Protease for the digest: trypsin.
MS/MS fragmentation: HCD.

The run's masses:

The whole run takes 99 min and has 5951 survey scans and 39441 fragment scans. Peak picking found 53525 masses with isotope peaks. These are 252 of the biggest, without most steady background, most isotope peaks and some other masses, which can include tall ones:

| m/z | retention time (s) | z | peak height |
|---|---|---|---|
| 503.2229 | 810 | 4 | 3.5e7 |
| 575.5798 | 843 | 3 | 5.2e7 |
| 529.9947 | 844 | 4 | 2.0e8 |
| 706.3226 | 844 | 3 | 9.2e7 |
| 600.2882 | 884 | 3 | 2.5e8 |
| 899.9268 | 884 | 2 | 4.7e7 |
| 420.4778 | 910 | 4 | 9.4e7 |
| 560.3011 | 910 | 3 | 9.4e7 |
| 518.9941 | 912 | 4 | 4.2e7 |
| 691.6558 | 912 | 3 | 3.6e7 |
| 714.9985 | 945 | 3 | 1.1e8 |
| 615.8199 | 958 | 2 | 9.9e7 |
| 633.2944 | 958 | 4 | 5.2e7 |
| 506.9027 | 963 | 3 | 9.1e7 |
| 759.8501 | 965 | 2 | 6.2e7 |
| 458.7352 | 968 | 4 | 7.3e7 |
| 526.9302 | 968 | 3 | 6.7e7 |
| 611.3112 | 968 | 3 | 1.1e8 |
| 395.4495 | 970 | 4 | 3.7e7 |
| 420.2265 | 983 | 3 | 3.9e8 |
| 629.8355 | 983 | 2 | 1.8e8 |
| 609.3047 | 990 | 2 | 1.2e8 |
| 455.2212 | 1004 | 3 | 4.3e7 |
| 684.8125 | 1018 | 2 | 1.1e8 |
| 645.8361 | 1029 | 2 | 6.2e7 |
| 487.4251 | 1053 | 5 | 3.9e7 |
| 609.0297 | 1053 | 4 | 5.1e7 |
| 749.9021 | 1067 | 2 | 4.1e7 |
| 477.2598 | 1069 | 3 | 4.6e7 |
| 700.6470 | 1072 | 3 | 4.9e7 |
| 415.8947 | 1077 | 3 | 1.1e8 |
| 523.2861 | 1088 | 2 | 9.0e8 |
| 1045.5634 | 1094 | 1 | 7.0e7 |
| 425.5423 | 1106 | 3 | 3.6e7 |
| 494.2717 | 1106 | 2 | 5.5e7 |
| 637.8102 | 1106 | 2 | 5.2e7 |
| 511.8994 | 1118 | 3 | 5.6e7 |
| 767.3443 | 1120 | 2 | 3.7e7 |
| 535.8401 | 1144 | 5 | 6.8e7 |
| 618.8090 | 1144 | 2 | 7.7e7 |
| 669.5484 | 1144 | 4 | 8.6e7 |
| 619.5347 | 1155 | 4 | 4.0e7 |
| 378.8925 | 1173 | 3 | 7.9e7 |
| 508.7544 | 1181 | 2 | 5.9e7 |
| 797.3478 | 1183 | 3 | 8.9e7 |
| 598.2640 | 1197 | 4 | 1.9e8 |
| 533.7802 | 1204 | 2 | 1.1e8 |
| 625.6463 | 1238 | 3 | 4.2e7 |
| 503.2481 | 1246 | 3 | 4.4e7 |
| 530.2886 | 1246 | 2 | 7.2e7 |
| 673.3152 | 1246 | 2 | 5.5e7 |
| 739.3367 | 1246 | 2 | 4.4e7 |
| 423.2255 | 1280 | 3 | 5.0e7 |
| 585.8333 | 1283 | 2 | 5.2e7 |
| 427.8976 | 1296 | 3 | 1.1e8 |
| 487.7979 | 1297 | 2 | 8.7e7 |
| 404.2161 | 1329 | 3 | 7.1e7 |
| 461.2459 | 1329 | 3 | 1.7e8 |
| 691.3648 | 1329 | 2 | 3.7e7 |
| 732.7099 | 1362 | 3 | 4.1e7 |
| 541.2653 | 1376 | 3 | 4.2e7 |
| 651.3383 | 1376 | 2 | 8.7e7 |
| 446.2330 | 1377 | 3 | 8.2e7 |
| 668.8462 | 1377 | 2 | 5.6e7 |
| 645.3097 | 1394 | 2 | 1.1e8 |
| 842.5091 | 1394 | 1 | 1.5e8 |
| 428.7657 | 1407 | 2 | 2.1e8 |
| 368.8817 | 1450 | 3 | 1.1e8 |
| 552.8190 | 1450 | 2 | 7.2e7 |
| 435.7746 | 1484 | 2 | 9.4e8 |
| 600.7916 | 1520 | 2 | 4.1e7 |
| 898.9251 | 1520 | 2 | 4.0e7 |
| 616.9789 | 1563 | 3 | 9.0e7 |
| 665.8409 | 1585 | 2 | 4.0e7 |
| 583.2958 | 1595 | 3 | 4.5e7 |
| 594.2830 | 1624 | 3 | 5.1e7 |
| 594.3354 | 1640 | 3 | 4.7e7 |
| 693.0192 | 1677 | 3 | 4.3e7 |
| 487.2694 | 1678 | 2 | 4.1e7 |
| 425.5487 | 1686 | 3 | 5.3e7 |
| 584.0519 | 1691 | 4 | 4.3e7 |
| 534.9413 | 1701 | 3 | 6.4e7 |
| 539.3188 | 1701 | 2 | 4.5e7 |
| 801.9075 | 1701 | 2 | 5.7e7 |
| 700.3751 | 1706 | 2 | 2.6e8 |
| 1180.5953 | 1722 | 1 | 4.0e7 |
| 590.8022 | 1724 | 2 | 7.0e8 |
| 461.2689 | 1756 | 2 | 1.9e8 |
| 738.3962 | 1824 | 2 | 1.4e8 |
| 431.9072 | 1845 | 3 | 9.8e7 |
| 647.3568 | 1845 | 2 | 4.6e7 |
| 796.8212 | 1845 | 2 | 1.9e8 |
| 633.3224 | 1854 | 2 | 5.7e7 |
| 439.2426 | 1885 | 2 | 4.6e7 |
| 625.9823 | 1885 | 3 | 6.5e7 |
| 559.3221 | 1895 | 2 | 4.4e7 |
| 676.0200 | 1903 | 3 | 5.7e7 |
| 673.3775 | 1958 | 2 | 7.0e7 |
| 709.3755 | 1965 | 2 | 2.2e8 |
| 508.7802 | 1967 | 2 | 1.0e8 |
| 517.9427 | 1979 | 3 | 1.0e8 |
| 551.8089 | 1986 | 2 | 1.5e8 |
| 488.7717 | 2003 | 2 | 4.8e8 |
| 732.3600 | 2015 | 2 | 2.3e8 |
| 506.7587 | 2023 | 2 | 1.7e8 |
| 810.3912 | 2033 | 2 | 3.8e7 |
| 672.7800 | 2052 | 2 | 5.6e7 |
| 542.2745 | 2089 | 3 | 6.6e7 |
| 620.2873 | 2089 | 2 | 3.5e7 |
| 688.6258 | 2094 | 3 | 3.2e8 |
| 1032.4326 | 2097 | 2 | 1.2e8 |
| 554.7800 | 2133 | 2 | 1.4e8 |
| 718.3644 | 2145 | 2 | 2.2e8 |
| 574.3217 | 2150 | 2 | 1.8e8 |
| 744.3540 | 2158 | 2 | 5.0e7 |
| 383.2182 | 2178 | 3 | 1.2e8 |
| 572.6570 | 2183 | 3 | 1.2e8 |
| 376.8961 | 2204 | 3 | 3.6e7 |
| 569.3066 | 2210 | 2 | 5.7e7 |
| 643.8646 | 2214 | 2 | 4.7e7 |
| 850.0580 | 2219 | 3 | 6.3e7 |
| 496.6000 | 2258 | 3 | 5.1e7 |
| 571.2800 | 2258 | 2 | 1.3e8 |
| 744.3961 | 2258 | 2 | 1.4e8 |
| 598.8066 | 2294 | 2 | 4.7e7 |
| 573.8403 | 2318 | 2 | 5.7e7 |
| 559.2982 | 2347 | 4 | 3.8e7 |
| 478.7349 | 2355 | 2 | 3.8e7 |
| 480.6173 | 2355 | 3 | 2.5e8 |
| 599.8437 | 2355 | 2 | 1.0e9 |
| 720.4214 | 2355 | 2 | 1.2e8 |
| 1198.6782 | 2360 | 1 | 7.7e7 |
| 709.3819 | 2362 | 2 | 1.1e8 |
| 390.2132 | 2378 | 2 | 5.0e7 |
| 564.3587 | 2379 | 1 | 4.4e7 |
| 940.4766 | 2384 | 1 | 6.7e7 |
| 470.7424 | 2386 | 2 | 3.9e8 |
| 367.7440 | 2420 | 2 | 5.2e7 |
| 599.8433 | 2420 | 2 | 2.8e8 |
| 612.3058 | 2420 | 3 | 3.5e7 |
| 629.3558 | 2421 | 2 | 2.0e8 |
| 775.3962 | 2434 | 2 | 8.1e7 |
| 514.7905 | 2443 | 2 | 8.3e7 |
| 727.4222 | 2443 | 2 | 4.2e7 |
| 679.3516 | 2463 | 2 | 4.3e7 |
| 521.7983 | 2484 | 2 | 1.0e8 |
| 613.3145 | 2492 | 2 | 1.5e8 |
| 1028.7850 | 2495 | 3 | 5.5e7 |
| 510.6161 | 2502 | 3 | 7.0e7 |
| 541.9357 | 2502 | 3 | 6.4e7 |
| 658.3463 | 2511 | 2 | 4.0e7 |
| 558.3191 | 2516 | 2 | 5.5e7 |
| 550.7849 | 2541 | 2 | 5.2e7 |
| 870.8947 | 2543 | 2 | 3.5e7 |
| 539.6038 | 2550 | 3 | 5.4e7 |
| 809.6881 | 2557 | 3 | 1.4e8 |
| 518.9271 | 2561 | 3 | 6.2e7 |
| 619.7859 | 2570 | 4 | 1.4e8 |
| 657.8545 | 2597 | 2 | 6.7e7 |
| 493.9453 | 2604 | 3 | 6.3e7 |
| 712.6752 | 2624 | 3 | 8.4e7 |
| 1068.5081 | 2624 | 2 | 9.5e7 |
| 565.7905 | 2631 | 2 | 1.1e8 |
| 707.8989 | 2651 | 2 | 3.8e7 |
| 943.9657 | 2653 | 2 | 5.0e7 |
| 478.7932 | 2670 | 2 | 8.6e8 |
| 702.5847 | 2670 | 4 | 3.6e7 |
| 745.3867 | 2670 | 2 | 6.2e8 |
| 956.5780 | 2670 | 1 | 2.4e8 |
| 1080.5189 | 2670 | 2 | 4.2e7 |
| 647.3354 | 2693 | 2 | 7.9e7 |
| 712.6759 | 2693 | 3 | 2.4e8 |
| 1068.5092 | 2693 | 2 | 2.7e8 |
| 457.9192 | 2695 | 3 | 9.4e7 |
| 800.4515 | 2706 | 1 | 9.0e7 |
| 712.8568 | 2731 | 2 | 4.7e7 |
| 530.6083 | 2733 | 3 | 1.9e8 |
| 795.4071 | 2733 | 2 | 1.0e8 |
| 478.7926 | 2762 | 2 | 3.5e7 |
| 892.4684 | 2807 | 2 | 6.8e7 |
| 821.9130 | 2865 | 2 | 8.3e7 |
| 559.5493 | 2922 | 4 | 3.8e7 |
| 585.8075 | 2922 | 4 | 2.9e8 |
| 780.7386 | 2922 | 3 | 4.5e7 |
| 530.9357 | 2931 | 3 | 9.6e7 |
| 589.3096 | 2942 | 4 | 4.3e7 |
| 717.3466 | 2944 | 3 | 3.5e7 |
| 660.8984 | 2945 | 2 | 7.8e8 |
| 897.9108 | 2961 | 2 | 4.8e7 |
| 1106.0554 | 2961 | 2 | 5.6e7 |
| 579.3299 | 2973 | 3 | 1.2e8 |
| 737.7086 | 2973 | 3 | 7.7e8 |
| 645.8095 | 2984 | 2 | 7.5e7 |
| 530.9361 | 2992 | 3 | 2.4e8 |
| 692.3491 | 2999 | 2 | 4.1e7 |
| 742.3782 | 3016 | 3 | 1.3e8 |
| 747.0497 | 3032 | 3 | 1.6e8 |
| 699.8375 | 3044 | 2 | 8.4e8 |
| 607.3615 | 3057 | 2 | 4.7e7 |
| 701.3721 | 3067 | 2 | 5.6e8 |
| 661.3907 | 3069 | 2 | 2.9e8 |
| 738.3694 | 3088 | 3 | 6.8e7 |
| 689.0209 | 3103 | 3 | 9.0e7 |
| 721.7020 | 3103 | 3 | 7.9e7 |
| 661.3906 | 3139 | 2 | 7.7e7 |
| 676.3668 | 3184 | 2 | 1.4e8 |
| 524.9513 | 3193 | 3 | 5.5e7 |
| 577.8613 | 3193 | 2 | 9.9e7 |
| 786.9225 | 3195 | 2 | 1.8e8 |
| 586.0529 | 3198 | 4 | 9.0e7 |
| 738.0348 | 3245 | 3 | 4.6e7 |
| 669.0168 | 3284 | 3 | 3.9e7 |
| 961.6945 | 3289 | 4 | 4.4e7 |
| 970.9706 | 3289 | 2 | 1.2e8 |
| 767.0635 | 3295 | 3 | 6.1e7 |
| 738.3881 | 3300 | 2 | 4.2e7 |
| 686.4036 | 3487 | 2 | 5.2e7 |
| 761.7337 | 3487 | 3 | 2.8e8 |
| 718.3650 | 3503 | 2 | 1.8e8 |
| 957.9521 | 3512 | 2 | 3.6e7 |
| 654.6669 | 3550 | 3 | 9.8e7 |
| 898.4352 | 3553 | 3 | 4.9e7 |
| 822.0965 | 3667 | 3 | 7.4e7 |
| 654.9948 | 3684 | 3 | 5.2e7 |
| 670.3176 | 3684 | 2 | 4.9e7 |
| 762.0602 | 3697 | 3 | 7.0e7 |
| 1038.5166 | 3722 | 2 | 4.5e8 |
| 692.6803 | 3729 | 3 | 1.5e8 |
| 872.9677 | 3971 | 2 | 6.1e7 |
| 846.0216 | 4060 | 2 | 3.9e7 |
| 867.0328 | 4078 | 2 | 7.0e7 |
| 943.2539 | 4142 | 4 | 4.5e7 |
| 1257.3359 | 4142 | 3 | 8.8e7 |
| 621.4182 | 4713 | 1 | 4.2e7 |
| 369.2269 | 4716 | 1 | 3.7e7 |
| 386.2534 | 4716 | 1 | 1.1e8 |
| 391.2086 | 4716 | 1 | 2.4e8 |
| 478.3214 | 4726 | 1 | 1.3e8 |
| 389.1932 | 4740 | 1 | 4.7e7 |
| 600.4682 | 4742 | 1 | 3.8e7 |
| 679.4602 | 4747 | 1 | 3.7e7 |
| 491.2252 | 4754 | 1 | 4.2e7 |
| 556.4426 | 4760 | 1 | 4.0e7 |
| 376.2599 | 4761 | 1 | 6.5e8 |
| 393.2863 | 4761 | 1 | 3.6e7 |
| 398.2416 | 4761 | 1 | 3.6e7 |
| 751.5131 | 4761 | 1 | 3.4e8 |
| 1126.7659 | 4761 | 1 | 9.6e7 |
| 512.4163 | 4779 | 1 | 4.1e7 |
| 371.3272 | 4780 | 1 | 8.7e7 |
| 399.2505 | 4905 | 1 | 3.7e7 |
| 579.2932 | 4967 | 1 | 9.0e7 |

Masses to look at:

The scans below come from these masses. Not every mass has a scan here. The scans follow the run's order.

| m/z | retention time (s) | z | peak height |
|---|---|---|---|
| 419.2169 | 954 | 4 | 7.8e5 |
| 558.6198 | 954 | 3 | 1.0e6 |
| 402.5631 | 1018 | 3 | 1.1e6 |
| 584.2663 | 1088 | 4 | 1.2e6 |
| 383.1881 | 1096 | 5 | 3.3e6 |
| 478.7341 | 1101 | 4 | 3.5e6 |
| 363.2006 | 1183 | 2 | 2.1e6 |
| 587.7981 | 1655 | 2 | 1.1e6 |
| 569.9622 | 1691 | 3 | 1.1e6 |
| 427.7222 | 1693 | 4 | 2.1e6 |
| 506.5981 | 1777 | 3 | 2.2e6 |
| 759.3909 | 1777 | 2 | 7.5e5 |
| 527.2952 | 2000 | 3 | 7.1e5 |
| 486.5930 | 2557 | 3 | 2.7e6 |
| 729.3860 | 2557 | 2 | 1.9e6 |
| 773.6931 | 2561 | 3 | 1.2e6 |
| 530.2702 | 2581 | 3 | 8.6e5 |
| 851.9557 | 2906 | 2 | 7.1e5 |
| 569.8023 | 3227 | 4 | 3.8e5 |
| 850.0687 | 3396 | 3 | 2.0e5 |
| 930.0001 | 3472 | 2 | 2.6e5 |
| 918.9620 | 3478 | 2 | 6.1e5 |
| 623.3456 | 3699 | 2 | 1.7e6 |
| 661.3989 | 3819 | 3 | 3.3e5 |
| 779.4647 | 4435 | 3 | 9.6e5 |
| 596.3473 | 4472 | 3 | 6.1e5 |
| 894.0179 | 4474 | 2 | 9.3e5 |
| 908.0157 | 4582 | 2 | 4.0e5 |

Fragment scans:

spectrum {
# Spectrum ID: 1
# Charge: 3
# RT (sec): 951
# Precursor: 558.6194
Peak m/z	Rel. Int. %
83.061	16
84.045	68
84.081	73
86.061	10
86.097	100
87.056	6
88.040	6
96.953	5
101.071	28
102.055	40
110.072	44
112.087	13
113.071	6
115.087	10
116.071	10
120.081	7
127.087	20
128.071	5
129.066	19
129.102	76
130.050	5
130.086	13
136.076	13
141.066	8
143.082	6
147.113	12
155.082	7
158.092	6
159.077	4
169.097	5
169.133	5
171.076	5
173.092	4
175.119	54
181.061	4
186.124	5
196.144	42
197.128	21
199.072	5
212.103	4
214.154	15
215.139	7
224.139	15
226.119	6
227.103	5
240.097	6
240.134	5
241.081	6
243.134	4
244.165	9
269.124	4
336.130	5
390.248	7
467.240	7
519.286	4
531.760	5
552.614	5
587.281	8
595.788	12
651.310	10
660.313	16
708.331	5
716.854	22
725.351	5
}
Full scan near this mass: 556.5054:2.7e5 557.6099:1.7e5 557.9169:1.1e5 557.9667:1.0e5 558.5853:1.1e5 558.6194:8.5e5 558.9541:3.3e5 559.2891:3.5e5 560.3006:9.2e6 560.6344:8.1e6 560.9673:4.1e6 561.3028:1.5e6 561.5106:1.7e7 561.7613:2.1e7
Sequences that fit:
1) QLLEQEREEESKR: 0.99
Matched peaks: {"84.045": "immonium E-H2O", "84.081": "immonium K-NH3", "86.097": "immonium L/I", "101.071": "a1", "102.055": "immonium E", "112.087": "immonium R-NH3", "158.092": "y1-NH3", "175.119": "y1", "214.154": "a2", "224.139": "b2-H2O", "390.248": "y3", "467.240": "y7²⁺", "519.286": "y4", "531.760": "y8²⁺", "552.614": "p-H2O³⁺", "587.281": "y9-NH3²⁺", "595.788": "y9²⁺", "651.310": "y10-H2O²⁺", "660.313": "y10²⁺", "708.331": "y11-NH3²⁺", "716.854": "y11²⁺"}

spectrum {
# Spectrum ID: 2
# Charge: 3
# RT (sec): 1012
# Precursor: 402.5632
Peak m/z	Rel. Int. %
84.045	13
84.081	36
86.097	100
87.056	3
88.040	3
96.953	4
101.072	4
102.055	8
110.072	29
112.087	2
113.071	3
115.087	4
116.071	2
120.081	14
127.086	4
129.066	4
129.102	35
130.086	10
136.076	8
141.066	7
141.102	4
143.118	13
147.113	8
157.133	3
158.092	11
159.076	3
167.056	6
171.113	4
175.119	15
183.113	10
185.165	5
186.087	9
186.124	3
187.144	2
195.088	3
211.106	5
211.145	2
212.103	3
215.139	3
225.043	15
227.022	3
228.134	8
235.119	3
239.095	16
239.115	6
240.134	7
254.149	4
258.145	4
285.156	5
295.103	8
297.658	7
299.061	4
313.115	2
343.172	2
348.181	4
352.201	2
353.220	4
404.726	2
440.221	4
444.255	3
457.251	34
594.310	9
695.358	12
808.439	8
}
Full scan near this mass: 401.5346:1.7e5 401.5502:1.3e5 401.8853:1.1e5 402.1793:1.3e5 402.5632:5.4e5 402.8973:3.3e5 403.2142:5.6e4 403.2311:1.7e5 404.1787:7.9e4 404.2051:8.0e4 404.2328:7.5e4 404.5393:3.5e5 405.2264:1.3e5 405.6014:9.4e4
Sequences that fit:
1) LNAVITHPNAR: 0.99
Matched peaks: {"86.097": "immonium L/I", "87.056": "immonium N", "110.072": "immonium H", "112.087": "immonium R-NH3", "143.118": "int(AV-CO)", "158.092": "y1-NH3", "171.113": "int(AV)", "175.119": "y1", "186.087": "int(NA)", "187.144": "int(IT-CO)", "211.106": "b2-NH3", "212.103": "int(PN)", "215.139": "int(IT)", "228.134": "b2", "235.119": "int(HP)", "239.115": "int(TH)", "285.156": "int(NAV)", "297.658": "y5²⁺", "343.172": "y3-NH3", "348.181": "y6²⁺", "404.726": "y7²⁺", "440.221": "y4-NH3", "457.251": "y4", "594.310": "y5", "695.358": "y6", "808.439": "y7"}

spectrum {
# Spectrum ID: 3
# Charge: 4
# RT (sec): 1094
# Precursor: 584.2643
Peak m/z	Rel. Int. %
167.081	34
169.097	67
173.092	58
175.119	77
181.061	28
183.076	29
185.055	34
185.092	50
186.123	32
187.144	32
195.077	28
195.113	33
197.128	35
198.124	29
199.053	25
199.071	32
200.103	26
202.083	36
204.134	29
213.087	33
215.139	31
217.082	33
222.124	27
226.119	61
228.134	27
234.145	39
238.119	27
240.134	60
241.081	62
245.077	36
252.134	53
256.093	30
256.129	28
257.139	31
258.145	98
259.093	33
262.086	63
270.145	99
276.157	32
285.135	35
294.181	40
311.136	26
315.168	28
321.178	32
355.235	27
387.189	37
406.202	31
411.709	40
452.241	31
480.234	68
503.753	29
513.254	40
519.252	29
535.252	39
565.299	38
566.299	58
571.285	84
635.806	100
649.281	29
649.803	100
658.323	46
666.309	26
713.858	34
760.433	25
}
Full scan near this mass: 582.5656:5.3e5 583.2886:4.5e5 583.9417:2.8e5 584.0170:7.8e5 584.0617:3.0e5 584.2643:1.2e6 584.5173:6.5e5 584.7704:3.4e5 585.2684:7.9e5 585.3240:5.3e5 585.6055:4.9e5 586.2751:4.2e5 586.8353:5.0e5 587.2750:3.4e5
Sequences that fit:
1) RHGEWRPSYEKEEDEEEK selected as M+1: 0.80
Matched peaks: {"258.145": "y2-H2O", "276.157": "y2", "387.189": "y3-H2O", "411.709": "b6²⁺", "480.234": "b4", "503.753": "b8²⁺", "519.252": "b12³⁺", "649.281": "b5-NH3", "649.803": "b10²⁺", "666.309": "b5", "713.858": "b11²⁺"}

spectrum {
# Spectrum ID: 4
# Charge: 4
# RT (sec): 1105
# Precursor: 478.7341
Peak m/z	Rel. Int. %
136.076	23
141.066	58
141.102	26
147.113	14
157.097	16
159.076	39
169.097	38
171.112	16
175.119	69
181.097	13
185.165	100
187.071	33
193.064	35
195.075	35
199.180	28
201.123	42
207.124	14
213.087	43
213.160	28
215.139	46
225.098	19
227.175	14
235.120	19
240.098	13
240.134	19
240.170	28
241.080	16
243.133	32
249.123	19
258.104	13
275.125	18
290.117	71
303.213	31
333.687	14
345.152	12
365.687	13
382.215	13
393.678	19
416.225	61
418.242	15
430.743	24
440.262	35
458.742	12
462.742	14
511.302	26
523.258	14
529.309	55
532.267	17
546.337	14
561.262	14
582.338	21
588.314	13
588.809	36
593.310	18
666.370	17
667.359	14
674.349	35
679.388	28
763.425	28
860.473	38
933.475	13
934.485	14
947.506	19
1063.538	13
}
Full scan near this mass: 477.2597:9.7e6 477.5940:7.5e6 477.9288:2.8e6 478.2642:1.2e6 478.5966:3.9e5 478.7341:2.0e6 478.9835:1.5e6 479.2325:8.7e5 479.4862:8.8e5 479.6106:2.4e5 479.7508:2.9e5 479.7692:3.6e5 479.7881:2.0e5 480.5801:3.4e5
Sequences that fit:
1) ADLPTEHHSPPHISAM[Oxidation]R: 0.90
Matched peaks: {"159.076": "a2", "175.119": "y1", "187.071": "b2", "333.687": "y6-CH4SO²⁺", "365.687": "y6²⁺", "416.225": "y4-CH4SO", "430.743": "y8-CH4SO²⁺", "462.742": "y8²⁺", "529.309": "y5-CH4SO", "593.310": "y5", "666.370": "y6-CH4SO", "763.425": "y7-CH4SO", "860.473": "y8-CH4SO", "947.506": "y9-CH4SO"}

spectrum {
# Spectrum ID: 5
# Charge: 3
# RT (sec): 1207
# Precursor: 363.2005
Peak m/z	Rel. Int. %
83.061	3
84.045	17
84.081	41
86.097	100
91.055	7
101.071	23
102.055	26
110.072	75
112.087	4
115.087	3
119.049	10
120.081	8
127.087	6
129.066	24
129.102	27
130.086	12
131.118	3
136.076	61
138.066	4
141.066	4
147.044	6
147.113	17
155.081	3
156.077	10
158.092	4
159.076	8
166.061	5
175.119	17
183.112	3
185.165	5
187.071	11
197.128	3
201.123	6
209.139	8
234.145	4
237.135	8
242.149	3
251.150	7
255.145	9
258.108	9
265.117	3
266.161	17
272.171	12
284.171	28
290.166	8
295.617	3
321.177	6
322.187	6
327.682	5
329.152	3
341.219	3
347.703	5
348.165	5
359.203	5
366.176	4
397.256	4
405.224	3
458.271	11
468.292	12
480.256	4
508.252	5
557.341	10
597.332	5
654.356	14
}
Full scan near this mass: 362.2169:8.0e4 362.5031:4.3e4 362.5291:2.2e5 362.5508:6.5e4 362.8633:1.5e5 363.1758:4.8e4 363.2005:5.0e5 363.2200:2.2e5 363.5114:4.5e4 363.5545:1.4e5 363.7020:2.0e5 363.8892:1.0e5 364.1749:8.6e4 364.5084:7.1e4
Sequences that fit: unknown

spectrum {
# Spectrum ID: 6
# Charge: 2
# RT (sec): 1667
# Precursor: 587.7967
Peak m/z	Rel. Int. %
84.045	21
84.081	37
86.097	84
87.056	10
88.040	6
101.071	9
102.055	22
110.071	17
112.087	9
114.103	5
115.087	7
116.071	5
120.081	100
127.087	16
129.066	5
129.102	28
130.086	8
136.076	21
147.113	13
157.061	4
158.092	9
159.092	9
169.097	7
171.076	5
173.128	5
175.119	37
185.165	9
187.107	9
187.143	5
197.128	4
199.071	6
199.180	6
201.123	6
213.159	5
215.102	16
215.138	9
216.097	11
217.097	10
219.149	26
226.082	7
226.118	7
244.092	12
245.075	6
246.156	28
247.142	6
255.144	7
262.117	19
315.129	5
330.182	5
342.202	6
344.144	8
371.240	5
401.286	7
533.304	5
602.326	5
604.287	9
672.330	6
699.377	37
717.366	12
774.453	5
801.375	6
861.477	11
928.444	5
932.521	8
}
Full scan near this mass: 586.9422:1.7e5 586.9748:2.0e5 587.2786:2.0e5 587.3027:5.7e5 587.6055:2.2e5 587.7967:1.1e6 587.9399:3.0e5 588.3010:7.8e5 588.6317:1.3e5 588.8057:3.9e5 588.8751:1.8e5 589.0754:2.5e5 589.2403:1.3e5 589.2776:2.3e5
Sequences that fit:
1) VFNDPQLDAR: 0.99
Matched peaks: {"84.045": "immonium Q-NH3", "86.097": "immonium L/I", "87.056": "immonium N", "88.040": "immonium D", "101.071": "immonium Q", "112.087": "immonium R-NH3", "120.081": "immonium F", "158.092": "y1-NH3", "175.119": "y1", "219.149": "a2", "246.156": "y2", "247.142": "b2", "602.326": "y5", "699.377": "y6", "928.444": "y8"}

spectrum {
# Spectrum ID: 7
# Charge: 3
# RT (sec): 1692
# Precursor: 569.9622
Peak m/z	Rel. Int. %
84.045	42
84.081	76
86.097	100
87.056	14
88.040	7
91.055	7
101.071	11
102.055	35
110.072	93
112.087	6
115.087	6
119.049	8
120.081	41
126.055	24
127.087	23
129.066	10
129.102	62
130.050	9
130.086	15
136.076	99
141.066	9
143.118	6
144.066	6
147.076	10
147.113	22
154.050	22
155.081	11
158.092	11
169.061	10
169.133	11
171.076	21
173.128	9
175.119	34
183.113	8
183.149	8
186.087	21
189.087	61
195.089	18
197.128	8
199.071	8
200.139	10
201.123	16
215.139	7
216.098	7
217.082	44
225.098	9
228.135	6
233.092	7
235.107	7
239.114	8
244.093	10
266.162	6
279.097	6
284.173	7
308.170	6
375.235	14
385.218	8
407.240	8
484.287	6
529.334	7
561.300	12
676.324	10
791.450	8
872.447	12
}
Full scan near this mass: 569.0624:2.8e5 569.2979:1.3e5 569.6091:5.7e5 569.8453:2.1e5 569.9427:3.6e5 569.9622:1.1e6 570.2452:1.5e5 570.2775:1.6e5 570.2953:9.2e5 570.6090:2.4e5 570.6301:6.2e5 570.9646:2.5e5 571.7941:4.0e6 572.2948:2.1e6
Sequences that fit:
1) SEANESSLVGHLVTHK: 0.90
Matched peaks: {"84.045": "immonium E-H2O", "84.081": "immonium K-NH3", "86.097": "immonium L/I", "87.056": "immonium N", "102.055": "immonium E", "110.072": "immonium H", "129.102": "y1-H2O", "130.086": "y1-NH3", "147.113": "y1", "189.087": "a2", "199.071": "b2-H2O", "217.082": "b2", "266.162": "y2-H2O", "284.173": "y2", "308.170": "int(GHL)", "385.218": "y3", "407.240": "int(LVGH)", "484.287": "y4", "791.450": "y7"}

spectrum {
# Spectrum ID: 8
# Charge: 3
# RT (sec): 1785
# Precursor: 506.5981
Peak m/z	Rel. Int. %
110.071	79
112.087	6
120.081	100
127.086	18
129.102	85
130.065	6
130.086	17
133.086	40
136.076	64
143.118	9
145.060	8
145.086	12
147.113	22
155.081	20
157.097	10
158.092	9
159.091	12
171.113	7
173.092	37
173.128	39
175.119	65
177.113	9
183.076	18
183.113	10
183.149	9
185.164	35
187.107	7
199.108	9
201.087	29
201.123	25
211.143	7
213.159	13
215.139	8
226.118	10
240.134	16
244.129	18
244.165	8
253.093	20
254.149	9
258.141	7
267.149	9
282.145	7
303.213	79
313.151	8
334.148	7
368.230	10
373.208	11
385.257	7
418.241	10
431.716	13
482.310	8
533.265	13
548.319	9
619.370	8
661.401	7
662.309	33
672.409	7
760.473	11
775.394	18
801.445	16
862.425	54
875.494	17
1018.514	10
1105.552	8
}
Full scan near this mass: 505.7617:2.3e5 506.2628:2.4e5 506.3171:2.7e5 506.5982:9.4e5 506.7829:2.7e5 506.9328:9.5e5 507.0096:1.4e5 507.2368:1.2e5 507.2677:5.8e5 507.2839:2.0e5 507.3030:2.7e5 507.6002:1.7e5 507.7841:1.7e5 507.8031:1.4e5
Sequences that fit:
1) EAVLSGVSLEDDKR: 0.99
Matched peaks: {"112.087": "immonium R-NH3", "158.092": "y1-NH3", "173.092": "a2", "175.119": "y1", "183.076": "b2-H2O", "201.087": "b2", "226.118": "int(SGV-H2O)", "244.129": "int(SGV)", "282.145": "b3-H2O", "303.213": "y2", "418.241": "y3", "431.716": "y7²⁺", "533.265": "y4", "662.309": "y5", "775.394": "y6", "862.425": "y7", "1018.514": "y9", "1105.552": "y10"}
Probably co-isolated: HDVLYPIR, charge 2, m/z 506.78; its peaks: b2 253.093, y3 385.257, y4 548.319, y5 661.401, y6 760.473, y7 875.494

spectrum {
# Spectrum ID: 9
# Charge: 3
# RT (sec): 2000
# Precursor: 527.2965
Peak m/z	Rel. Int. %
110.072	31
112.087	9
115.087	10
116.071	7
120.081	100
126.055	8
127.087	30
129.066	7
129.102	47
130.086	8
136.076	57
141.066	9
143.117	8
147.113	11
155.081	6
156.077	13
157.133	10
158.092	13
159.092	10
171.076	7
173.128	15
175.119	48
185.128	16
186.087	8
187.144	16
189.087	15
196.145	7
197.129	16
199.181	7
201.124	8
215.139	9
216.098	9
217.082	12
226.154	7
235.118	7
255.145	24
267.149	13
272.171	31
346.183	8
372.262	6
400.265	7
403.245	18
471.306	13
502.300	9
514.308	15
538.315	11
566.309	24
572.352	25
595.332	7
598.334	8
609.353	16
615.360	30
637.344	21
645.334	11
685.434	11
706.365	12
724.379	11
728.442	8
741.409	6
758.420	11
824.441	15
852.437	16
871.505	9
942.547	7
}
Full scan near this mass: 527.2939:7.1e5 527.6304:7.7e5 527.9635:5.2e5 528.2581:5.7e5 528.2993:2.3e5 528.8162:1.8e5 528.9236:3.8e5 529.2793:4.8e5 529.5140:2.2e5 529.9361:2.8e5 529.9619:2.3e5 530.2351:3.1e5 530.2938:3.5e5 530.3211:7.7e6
Sequences that fit:
1) RVFYASQLTAK[Carbamyl]PR: 0.40
2) RVFYASQITAK[Carbamyl]PR: 0.40
Leucine and isoleucine cannot be told apart here.
Matched peaks, assuming the first: {"112.087": "immonium R-NH3", "120.081": "b2-NH3²⁺", "136.076": "immonium Y", "158.092": "y1-NH3", "175.119": "y1", "187.144": "int(LT-CO)", "197.129": "int(LT-H2O)", "215.139": "int(LT)", "216.098": "int(SQ)", "255.145": "y2-NH3", "272.171": "y2", "403.245": "b3", "514.308": "y4", "538.315": "a4", "566.309": "b4", "598.334": "y5-NH3", "609.353": "a5", "615.360": "y5", "637.344": "b5", "706.365": "b6-H2O", "724.379": "b6", "728.442": "y6", "824.441": "a7", "852.437": "b7"}

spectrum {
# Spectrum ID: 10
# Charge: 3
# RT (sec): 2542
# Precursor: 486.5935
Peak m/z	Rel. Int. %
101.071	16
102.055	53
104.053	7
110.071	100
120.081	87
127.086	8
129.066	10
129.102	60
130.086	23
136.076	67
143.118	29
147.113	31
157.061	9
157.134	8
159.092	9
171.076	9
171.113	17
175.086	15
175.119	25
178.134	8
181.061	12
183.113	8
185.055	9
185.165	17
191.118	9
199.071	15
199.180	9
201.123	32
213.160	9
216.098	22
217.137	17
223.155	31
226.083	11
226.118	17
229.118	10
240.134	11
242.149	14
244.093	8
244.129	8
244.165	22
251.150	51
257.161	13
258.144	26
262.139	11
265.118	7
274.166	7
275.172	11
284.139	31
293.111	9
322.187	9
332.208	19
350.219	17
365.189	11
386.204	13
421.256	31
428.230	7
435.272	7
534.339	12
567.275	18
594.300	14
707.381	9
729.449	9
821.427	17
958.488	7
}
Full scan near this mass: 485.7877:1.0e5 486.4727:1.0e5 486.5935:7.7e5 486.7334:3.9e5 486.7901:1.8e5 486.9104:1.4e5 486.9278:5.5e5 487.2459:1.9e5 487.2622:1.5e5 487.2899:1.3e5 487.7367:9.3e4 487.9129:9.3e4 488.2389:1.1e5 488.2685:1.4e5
Sequences that fit:
1) HLVALEDIYEQK: 0.99
Matched peaks: {"101.071": "immonium Q", "102.055": "immonium E", "110.071": "immonium H", "129.102": "y1-H2O", "130.086": "y1-NH3", "136.076": "immonium Y", "147.113": "y1", "223.155": "a2", "251.150": "b2", "257.161": "y2-H2O", "258.144": "y2-NH3", "275.172": "y2", "284.139": "y4²⁺", "332.208": "b3-H2O", "350.219": "b3", "386.204": "y3-H2O", "421.256": "b4", "534.339": "b5", "567.275": "y4"}

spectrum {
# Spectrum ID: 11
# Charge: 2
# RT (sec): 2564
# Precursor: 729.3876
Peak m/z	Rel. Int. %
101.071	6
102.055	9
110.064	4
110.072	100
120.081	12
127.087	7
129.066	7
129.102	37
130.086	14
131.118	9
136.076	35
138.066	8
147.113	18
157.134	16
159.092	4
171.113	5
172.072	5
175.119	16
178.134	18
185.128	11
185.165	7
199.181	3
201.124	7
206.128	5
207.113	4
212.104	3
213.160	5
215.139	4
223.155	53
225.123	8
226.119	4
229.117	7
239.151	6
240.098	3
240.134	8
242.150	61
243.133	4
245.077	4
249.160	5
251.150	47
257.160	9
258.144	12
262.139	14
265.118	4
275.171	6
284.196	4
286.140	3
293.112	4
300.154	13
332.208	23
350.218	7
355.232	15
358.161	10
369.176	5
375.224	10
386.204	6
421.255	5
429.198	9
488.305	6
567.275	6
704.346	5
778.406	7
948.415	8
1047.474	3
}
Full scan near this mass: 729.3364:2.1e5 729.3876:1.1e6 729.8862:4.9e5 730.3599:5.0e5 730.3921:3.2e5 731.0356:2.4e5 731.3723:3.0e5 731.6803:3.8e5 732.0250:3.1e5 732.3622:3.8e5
The same neutral mass as scan 10, at another charge and at about the same time. The peaks in common include scan 10's b2, b3, b4, y1, y2 and y4.
Sequences that fit:
1) HLVALEDIYEQK: 0.99
Matched peaks: {"101.071": "immonium Q", "102.055": "immonium E", "110.072": "immonium H", "129.102": "y1-H2O", "130.086": "y1-NH3", "136.076": "immonium Y", "147.113": "y1", "157.134": "int(AL-CO)", "171.113": "int(VA)", "185.128": "int(AL)", "185.165": "int(LV-CO)", "201.124": "int(DI-CO)", "213.160": "int(LV)", "215.139": "int(LE-CO)", "223.155": "a2", "225.123": "int(LE-H2O)", "229.117": "int(DI)", "243.133": "int(LE)", "245.077": "int(ED)", "251.150": "b2", "257.160": "y2-H2O", "258.144": "y2-NH3", "265.118": "int(YE-CO)", "275.171": "y2", "284.196": "int(LVA)", "293.112": "int(YE)", "332.208": "b3-H2O", "350.218": "b3", "358.161": "int(LED)", "386.204": "y3-H2O", "421.255": "b4", "429.198": "int(ALED)", "567.275": "y4", "778.406": "b7"}

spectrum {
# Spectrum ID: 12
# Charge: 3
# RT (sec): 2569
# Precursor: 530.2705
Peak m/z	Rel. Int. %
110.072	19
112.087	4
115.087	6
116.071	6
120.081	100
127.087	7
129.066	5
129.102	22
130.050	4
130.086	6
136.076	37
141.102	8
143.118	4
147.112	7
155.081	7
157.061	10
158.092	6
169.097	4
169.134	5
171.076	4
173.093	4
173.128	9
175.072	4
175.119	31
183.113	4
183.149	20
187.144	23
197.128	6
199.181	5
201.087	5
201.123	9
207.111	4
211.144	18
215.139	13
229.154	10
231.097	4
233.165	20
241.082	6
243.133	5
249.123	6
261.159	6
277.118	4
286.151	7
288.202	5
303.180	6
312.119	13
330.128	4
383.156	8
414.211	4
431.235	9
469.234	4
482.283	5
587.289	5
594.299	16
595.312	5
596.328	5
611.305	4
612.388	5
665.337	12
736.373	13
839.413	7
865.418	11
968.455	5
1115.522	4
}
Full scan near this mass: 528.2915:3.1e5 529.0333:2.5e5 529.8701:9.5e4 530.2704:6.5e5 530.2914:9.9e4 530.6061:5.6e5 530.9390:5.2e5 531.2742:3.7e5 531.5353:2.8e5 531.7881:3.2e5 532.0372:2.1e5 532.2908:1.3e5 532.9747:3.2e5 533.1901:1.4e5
Sequences that fit:
1) EEAAPLIEAAYQQR: 0.99
Matched peaks: {"112.087": "immonium R-NH3", "136.076": "immonium Y", "158.092": "y1-NH3", "175.119": "y1", "231.097": "a2", "241.082": "b2-H2O", "286.151": "y2-NH3", "303.180": "y2", "312.119": "b3-H2O", "330.128": "b3", "383.156": "b4-H2O", "414.211": "y3-NH3", "431.235": "y3", "594.299": "y4", "611.305": "b6", "665.337": "y5", "736.373": "y6", "865.418": "y7"}

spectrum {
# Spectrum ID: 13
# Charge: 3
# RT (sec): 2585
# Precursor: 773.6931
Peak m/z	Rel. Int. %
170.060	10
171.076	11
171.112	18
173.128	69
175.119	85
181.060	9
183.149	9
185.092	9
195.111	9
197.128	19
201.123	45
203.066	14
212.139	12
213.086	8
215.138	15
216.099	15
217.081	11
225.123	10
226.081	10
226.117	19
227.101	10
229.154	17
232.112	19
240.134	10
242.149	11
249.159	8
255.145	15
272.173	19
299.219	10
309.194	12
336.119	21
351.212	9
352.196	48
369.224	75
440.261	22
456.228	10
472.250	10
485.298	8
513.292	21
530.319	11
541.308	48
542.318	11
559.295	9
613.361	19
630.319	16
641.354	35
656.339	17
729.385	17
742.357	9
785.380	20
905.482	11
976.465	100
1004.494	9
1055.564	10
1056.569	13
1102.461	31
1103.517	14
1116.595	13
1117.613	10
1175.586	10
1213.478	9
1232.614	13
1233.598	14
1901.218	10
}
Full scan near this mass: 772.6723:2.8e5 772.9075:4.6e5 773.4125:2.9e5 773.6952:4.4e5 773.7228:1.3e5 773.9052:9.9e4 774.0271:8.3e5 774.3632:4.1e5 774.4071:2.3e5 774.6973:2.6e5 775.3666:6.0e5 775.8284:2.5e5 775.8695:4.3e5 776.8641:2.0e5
Sequences that fit:
1) RGIWQYGDIQSDDEDTAPPR: 0.99
Matched peaks: {"171.112": "int(GI)", "175.119": "y1", "195.111": "int(PP)", "203.066": "int(SD)", "216.099": "int(QS)", "217.081": "int(DT)", "242.149": "int(IQ)", "255.145": "y2-NH3", "272.173": "y2", "299.219": "a3", "336.119": "int(YGD)", "351.212": "y3-H2O", "352.196": "y3-NH3", "369.224": "y3", "440.261": "y4", "485.298": "a4", "513.292": "b4", "541.308": "y5", "641.354": "b5", "656.339": "y6", "785.380": "y7", "976.465": "b8", "1102.461": "y10", "1213.478": "y11-NH3"}

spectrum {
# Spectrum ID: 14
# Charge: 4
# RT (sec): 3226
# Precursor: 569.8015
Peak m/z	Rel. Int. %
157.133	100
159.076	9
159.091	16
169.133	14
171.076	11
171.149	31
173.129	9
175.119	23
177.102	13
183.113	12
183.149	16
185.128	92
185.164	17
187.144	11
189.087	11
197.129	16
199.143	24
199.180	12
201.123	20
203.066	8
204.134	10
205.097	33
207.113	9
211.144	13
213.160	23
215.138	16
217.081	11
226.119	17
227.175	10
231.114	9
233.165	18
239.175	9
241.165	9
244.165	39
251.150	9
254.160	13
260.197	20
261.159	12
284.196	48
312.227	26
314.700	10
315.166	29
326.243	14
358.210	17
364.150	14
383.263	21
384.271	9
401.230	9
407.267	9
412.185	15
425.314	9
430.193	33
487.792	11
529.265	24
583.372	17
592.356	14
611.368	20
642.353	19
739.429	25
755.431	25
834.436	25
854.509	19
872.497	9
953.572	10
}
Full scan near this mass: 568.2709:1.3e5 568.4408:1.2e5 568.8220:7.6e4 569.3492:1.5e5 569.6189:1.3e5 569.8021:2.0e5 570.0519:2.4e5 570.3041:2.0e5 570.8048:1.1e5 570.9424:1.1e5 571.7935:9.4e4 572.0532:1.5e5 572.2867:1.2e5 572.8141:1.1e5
Sequences that fit:
1) FPRPLQFSTSDQSHLQFLK: 0.90
Matched peaks: {"204.134": "y3²⁺", "260.197": "y2", "401.230": "b3", "407.267": "y3", "583.372": "a5", "611.368": "b5", "739.429": "b6", "872.497": "y7"}

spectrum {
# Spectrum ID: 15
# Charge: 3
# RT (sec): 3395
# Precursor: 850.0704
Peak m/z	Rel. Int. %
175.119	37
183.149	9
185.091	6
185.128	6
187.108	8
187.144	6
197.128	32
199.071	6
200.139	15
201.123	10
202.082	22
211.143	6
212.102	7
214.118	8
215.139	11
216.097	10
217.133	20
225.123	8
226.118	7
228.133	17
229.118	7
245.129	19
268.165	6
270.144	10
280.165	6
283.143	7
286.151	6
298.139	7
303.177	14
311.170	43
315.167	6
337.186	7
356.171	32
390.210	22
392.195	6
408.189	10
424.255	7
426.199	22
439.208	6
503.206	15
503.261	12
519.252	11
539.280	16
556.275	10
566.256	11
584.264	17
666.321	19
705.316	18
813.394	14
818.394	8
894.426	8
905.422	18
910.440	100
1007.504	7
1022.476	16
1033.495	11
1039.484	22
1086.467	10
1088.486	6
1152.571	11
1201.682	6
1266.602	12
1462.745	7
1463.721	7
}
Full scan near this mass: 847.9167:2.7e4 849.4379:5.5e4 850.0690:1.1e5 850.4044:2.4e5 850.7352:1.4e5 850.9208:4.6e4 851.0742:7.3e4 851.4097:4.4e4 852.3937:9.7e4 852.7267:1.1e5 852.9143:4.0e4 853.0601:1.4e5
Sequences that fit:
1) AFHM[Oxidation]PPSSGSAPVNLEPFFESAGR: 0.98
Matched peaks: {"175.119": "y1", "216.097": "int(GSA)", "268.165": "int(APV)", "286.151": "y3-NH3", "303.177": "y3", "311.170": "int(PVN)", "356.171": "b3", "390.210": "y4", "392.195": "int(PFF)", "424.255": "int(PVNL)", "426.199": "int(PPSSG)", "439.208": "b4-CH4SO", "503.206": "b4", "519.252": "y5", "666.321": "y6", "813.394": "y7", "910.440": "y8", "1039.484": "y9", "1086.467": "b11", "1152.571": "y10", "1266.602": "y11", "1462.745": "y13"}

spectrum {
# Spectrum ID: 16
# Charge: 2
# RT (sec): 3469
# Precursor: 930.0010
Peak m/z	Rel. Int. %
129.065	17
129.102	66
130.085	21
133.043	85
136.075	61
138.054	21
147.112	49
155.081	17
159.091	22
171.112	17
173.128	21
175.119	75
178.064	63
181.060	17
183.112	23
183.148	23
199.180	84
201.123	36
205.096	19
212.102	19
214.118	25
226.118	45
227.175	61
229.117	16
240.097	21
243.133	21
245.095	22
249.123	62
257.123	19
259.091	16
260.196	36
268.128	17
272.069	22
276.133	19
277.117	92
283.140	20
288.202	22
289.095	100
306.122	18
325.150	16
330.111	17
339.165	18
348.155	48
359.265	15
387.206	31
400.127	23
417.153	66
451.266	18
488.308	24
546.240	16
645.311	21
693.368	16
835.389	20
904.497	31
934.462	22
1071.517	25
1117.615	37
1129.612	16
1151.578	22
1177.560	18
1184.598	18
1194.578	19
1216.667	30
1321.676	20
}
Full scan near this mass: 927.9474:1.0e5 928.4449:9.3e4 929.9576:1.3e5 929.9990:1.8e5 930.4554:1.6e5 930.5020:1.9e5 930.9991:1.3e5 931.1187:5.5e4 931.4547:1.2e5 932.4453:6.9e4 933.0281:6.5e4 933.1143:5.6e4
Sequences that fit:
1) IIC[Carbamidomethyl]QQVNVSSLEEVIK: 0.99
Matched peaks: {"129.102": "y1-H2O", "130.085": "y1-NH3", "133.043": "immonium C(cam)", "147.112": "y1", "199.180": "a2", "227.175": "b2", "260.196": "y2", "359.265": "y3", "387.206": "b3", "417.153": "int(C[Carbamidomethyl]QQ)", "488.308": "y4", "904.497": "y8", "1117.615": "y10", "1216.667": "y11"}

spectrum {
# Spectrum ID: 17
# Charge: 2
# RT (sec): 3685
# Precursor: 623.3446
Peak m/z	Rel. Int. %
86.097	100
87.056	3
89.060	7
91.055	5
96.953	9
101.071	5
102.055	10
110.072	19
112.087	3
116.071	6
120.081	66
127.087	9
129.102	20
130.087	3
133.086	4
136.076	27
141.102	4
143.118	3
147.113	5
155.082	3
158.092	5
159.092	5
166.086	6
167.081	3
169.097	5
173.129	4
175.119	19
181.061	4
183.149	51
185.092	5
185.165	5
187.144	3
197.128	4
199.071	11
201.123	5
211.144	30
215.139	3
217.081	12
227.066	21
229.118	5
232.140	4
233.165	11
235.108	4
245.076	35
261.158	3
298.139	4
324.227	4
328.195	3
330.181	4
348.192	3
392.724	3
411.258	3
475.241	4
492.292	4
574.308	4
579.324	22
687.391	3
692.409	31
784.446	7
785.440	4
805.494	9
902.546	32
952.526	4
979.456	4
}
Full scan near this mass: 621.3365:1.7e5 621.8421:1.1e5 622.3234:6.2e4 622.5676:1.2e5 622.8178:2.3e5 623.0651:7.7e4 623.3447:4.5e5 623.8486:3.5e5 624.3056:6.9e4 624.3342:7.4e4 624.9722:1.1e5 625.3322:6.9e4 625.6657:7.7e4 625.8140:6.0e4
Sequences that fit:
1) EDVPIISFIGR: 0.99
Matched peaks: {"86.097": "immonium L/I", "102.055": "a1", "112.087": "immonium R-NH3", "120.081": "immonium F", "158.092": "y1-NH3", "173.129": "int(IS-CO)", "175.119": "y1", "183.149": "int(PI-CO)", "197.128": "int(VP)", "201.123": "int(IS)", "211.144": "int(PI)", "217.081": "a2", "227.066": "b2-H2O", "232.140": "y2", "233.165": "int(FI-CO)", "235.108": "int(SF)", "245.076": "b2", "261.158": "int(FI)", "324.227": "int(PII)", "328.195": "y3-NH3", "330.181": "int(ISF-H2O)", "348.192": "int(ISF)", "411.258": "int(PIIS)", "492.292": "y4", "579.324": "y5", "692.409": "y6", "805.494": "y7", "902.546": "y8"}

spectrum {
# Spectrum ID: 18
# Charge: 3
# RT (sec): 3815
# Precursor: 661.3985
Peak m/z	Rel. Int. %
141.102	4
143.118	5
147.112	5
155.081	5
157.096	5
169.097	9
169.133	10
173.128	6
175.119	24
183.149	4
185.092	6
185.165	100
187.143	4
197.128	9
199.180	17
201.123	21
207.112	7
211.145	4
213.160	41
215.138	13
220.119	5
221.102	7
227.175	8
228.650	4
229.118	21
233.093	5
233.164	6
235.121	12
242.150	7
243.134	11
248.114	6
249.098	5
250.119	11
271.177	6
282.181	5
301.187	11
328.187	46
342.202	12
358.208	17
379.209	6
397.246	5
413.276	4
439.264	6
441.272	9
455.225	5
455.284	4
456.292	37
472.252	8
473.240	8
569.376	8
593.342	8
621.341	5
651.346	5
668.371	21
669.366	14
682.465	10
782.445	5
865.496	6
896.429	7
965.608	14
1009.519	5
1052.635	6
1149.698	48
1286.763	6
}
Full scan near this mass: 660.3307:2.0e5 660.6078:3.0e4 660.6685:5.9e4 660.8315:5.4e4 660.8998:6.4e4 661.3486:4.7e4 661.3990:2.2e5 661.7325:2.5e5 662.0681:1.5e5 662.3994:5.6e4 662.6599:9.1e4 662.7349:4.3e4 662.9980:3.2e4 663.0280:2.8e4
Sequences that fit:
1) LVELLQHPSPSVLIPALR: 0.99
Matched peaks: {"141.102": "int(PA-CO)", "157.096": "int(PS-CO)", "169.097": "int(PA)", "175.119": "y1", "183.149": "int(IP-CO)", "185.092": "int(PS)", "185.165": "a2", "199.180": "int(LL-CO)", "201.123": "int(VE-CO)", "211.145": "int(IP)", "213.160": "b2", "215.138": "int(EL-CO)", "227.175": "int(LL)", "228.650": "y4²⁺", "229.118": "int(VE)", "235.121": "int(HP)", "242.150": "int(LQ)", "243.134": "int(EL)", "271.177": "y2-NH3", "282.181": "int(IPA)", "342.202": "b3", "379.209": "int(LQH)", "397.246": "int(PSVL)", "413.276": "int(SVLI)", "439.264": "y4-NH3", "455.284": "b4", "456.292": "y4", "569.376": "y5", "682.465": "y6", "965.608": "y9", "1052.635": "y10", "1149.698": "y11", "1286.763": "y12"}

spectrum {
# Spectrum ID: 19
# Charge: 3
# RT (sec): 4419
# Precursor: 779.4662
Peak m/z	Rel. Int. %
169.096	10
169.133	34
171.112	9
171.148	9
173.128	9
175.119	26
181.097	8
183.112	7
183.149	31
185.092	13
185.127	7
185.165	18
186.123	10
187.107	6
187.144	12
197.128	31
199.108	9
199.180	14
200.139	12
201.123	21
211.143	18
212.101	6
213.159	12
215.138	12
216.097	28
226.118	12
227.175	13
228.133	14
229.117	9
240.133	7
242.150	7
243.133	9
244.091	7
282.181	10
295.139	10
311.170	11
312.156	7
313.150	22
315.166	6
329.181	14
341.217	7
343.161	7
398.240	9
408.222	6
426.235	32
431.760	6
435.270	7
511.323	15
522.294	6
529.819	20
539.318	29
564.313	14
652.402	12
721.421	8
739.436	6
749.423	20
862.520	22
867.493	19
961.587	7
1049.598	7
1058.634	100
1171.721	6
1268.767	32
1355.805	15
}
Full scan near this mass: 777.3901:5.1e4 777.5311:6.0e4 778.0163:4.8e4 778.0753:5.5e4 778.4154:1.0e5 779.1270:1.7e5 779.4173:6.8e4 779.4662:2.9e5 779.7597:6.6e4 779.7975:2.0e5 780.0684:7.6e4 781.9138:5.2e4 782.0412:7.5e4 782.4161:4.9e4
Sequences that fit:
1) LPTDIISKISPLPVLK[Carbamidomethyl]EIFR: 0.65
2) LPTDILSKISPLPVLK[Carbamidomethyl]EIFR: 0.05
Leucine and isoleucine cannot be told apart here.
Matched peaks, assuming the first: {"175.119": "y1", "183.149": "a2", "211.143": "b2", "431.760": "y6²⁺", "435.270": "y3", "522.294": "b5-H2O", "529.819": "y8²⁺", "564.313": "y4", "749.423": "y5", "862.520": "y6", "961.587": "y7", "1058.634": "y8", "1171.721": "y9", "1268.767": "y10", "1355.805": "y11"}

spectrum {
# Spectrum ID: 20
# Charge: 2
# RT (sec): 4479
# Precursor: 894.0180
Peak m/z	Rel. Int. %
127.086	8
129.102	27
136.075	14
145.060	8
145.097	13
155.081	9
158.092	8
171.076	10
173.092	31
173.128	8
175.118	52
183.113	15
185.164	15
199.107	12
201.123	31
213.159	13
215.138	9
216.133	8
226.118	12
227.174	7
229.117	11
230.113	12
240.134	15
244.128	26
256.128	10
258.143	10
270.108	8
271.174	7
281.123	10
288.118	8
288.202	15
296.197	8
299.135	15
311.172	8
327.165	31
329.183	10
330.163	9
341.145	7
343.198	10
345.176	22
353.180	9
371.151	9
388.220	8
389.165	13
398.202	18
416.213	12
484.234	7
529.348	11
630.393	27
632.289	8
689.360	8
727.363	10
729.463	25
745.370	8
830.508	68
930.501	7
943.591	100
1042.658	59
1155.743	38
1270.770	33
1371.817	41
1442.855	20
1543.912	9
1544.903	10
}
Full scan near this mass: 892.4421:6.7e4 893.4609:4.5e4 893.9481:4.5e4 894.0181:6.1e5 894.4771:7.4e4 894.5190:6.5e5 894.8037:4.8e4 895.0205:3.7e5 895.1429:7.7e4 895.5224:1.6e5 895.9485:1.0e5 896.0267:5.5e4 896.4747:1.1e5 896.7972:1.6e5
Sequences that fit:
1) SGVTATDLVLTVTQILR: 0.99
Matched peaks: {"145.060": "b2", "145.097": "int(TA-CO)", "155.081": "int(TA-H2O)", "158.092": "y1-NH3", "173.092": "int(TA)", "173.128": "int(VT-CO)", "175.118": "y1", "183.113": "int(VT-H2O)", "185.164": "int(LV-CO)", "201.123": "int(VT)", "213.159": "int(LV)", "215.138": "int(LT)", "216.133": "a3", "226.118": "b3-H2O", "227.174": "int(IL)", "229.117": "int(DL)", "230.113": "int(TQ)", "240.134": "int(GVT-H2O)", "244.128": "b3", "258.143": "int(GVT)", "270.108": "int(ATD-H2O)", "271.174": "y2-NH3", "288.118": "int(ATD)", "288.202": "y2", "311.172": "int(VTQ-H2O)", "327.165": "b4-H2O", "329.183": "int(VTQ)", "330.163": "int(TDL)", "343.198": "int(TQI)", "345.176": "b4", "388.220": "a5", "389.165": "int(TATD)", "398.202": "b5-H2O", "416.213": "b5", "529.348": "y4", "630.393": "y5", "632.289": "b7", "727.363": "b8-H2O", "729.463": "y6", "745.370": "b8", "830.508": "y7", "943.591": "y8", "1042.658": "y9", "1155.743": "y10", "1270.770": "y11", "1371.817": "y12", "1442.855": "y13", "1543.912": "y14", "1544.903": "y14 isotope"}

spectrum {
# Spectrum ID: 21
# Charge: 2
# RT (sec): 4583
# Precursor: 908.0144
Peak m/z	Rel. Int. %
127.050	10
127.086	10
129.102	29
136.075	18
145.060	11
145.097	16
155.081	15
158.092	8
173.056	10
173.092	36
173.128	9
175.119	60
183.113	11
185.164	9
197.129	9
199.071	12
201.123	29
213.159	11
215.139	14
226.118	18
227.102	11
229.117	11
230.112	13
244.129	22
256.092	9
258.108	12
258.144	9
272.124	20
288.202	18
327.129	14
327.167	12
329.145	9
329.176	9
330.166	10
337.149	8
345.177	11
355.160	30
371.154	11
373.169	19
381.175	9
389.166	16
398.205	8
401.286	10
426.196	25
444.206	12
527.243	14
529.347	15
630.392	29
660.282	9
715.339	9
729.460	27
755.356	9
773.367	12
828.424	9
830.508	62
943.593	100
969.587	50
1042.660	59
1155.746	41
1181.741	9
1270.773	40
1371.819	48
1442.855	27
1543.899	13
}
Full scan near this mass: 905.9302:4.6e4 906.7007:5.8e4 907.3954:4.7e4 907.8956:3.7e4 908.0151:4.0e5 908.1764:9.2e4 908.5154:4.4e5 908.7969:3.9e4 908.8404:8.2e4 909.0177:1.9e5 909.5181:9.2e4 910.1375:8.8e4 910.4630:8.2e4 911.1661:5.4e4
Sequences that fit:
1) [Formyl]-SGVTATDLVLTVTQILR: 0.50
2) SGVT[Formyl]ATDLVLTVTQILR: 0.15
Same sequence; the site is what is uncertain.
Matched peaks, assuming the first: {"145.060": "a2", "145.097": "int(TA-CO)", "155.081": "int(TA-H2O)", "158.092": "y1-NH3", "173.056": "b2", "173.092": "int(TA)", "173.128": "int(VT-CO)", "175.119": "y1", "183.113": "int(VT-H2O)", "185.164": "int(LV-CO)", "197.129": "int(LT-H2O)", "201.123": "int(VT)", "213.159": "int(LV)", "215.139": "int(LT)", "229.117": "int(DL)", "230.112": "int(TQ)", "244.129": "a3", "258.144": "int(GVT)", "272.124": "b3", "288.202": "y2", "330.166": "int(TDL)", "345.177": "a4", "355.160": "b4-H2O", "373.169": "b4", "389.166": "int(TATD)", "401.286": "y3", "426.196": "b5-H2O", "444.206": "b5", "527.243": "b6-H2O", "529.347": "y4", "630.392": "y5", "660.282": "b7", "729.460": "y6", "755.356": "b8-H2O", "773.367": "b8", "830.508": "y7", "943.593": "y8", "1042.660": "y9", "1155.746": "y10", "1270.773": "y11", "1371.819": "y12", "1442.855": "y13", "1543.899": "y14"}

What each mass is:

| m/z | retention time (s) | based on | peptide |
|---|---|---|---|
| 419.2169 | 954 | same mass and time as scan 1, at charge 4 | QLLEQEREEESKR |
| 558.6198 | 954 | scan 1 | QLLEQEREEESKR |
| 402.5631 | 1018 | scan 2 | LNAVITHPNAR |
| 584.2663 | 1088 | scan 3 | RHGEWRPSYEKEEDEEEK selected as M+1 (uncertain) |
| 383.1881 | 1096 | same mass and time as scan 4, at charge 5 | ADLPTEHHSPPHISAM[Oxidation]R |
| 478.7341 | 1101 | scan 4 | ADLPTEHHSPPHISAM[Oxidation]R |
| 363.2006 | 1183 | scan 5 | unknown |
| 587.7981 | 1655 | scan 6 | VFNDPQLDAR |
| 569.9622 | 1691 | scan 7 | SEANESSLVGHLVTHK |
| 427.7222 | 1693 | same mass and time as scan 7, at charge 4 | SEANESSLVGHLVTHK |
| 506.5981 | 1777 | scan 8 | EAVLSGVSLEDDKR |
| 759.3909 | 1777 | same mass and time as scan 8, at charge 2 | EAVLSGVSLEDDKR |
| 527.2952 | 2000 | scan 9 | RVFYASQLTAK[Carbamyl]PR (only a guess) |
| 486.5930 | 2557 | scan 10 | HLVALEDIYEQK |
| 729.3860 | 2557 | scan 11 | HLVALEDIYEQK |
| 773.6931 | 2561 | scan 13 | RGIWQYGDIQSDDEDTAPPR |
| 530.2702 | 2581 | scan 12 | EEAAPLIEAAYQQR |
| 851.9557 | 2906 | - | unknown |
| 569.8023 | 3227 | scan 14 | FPRPLQFSTSDQSHLQFLK |
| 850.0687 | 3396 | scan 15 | AFHM[Oxidation]PPSSGSAPVNLEPFFESAGR |
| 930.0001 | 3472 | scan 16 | IIC[Carbamidomethyl]QQVNVSSLEEVIK |
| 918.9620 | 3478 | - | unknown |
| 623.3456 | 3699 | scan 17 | EDVPIISFIGR |
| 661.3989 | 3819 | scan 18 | LVELLQHPSPSVLIPALR |
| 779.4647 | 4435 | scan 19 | LPTDIISKISPLPVLK[Carbamidomethyl]EIFR (uncertain) |
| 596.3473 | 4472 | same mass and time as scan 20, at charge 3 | SGVTATDLVLTVTQILR |
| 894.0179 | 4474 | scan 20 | SGVTATDLVLTVTQILR |
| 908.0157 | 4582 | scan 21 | [Formyl]-SGVTATDLVLTVTQILR (only a guess) |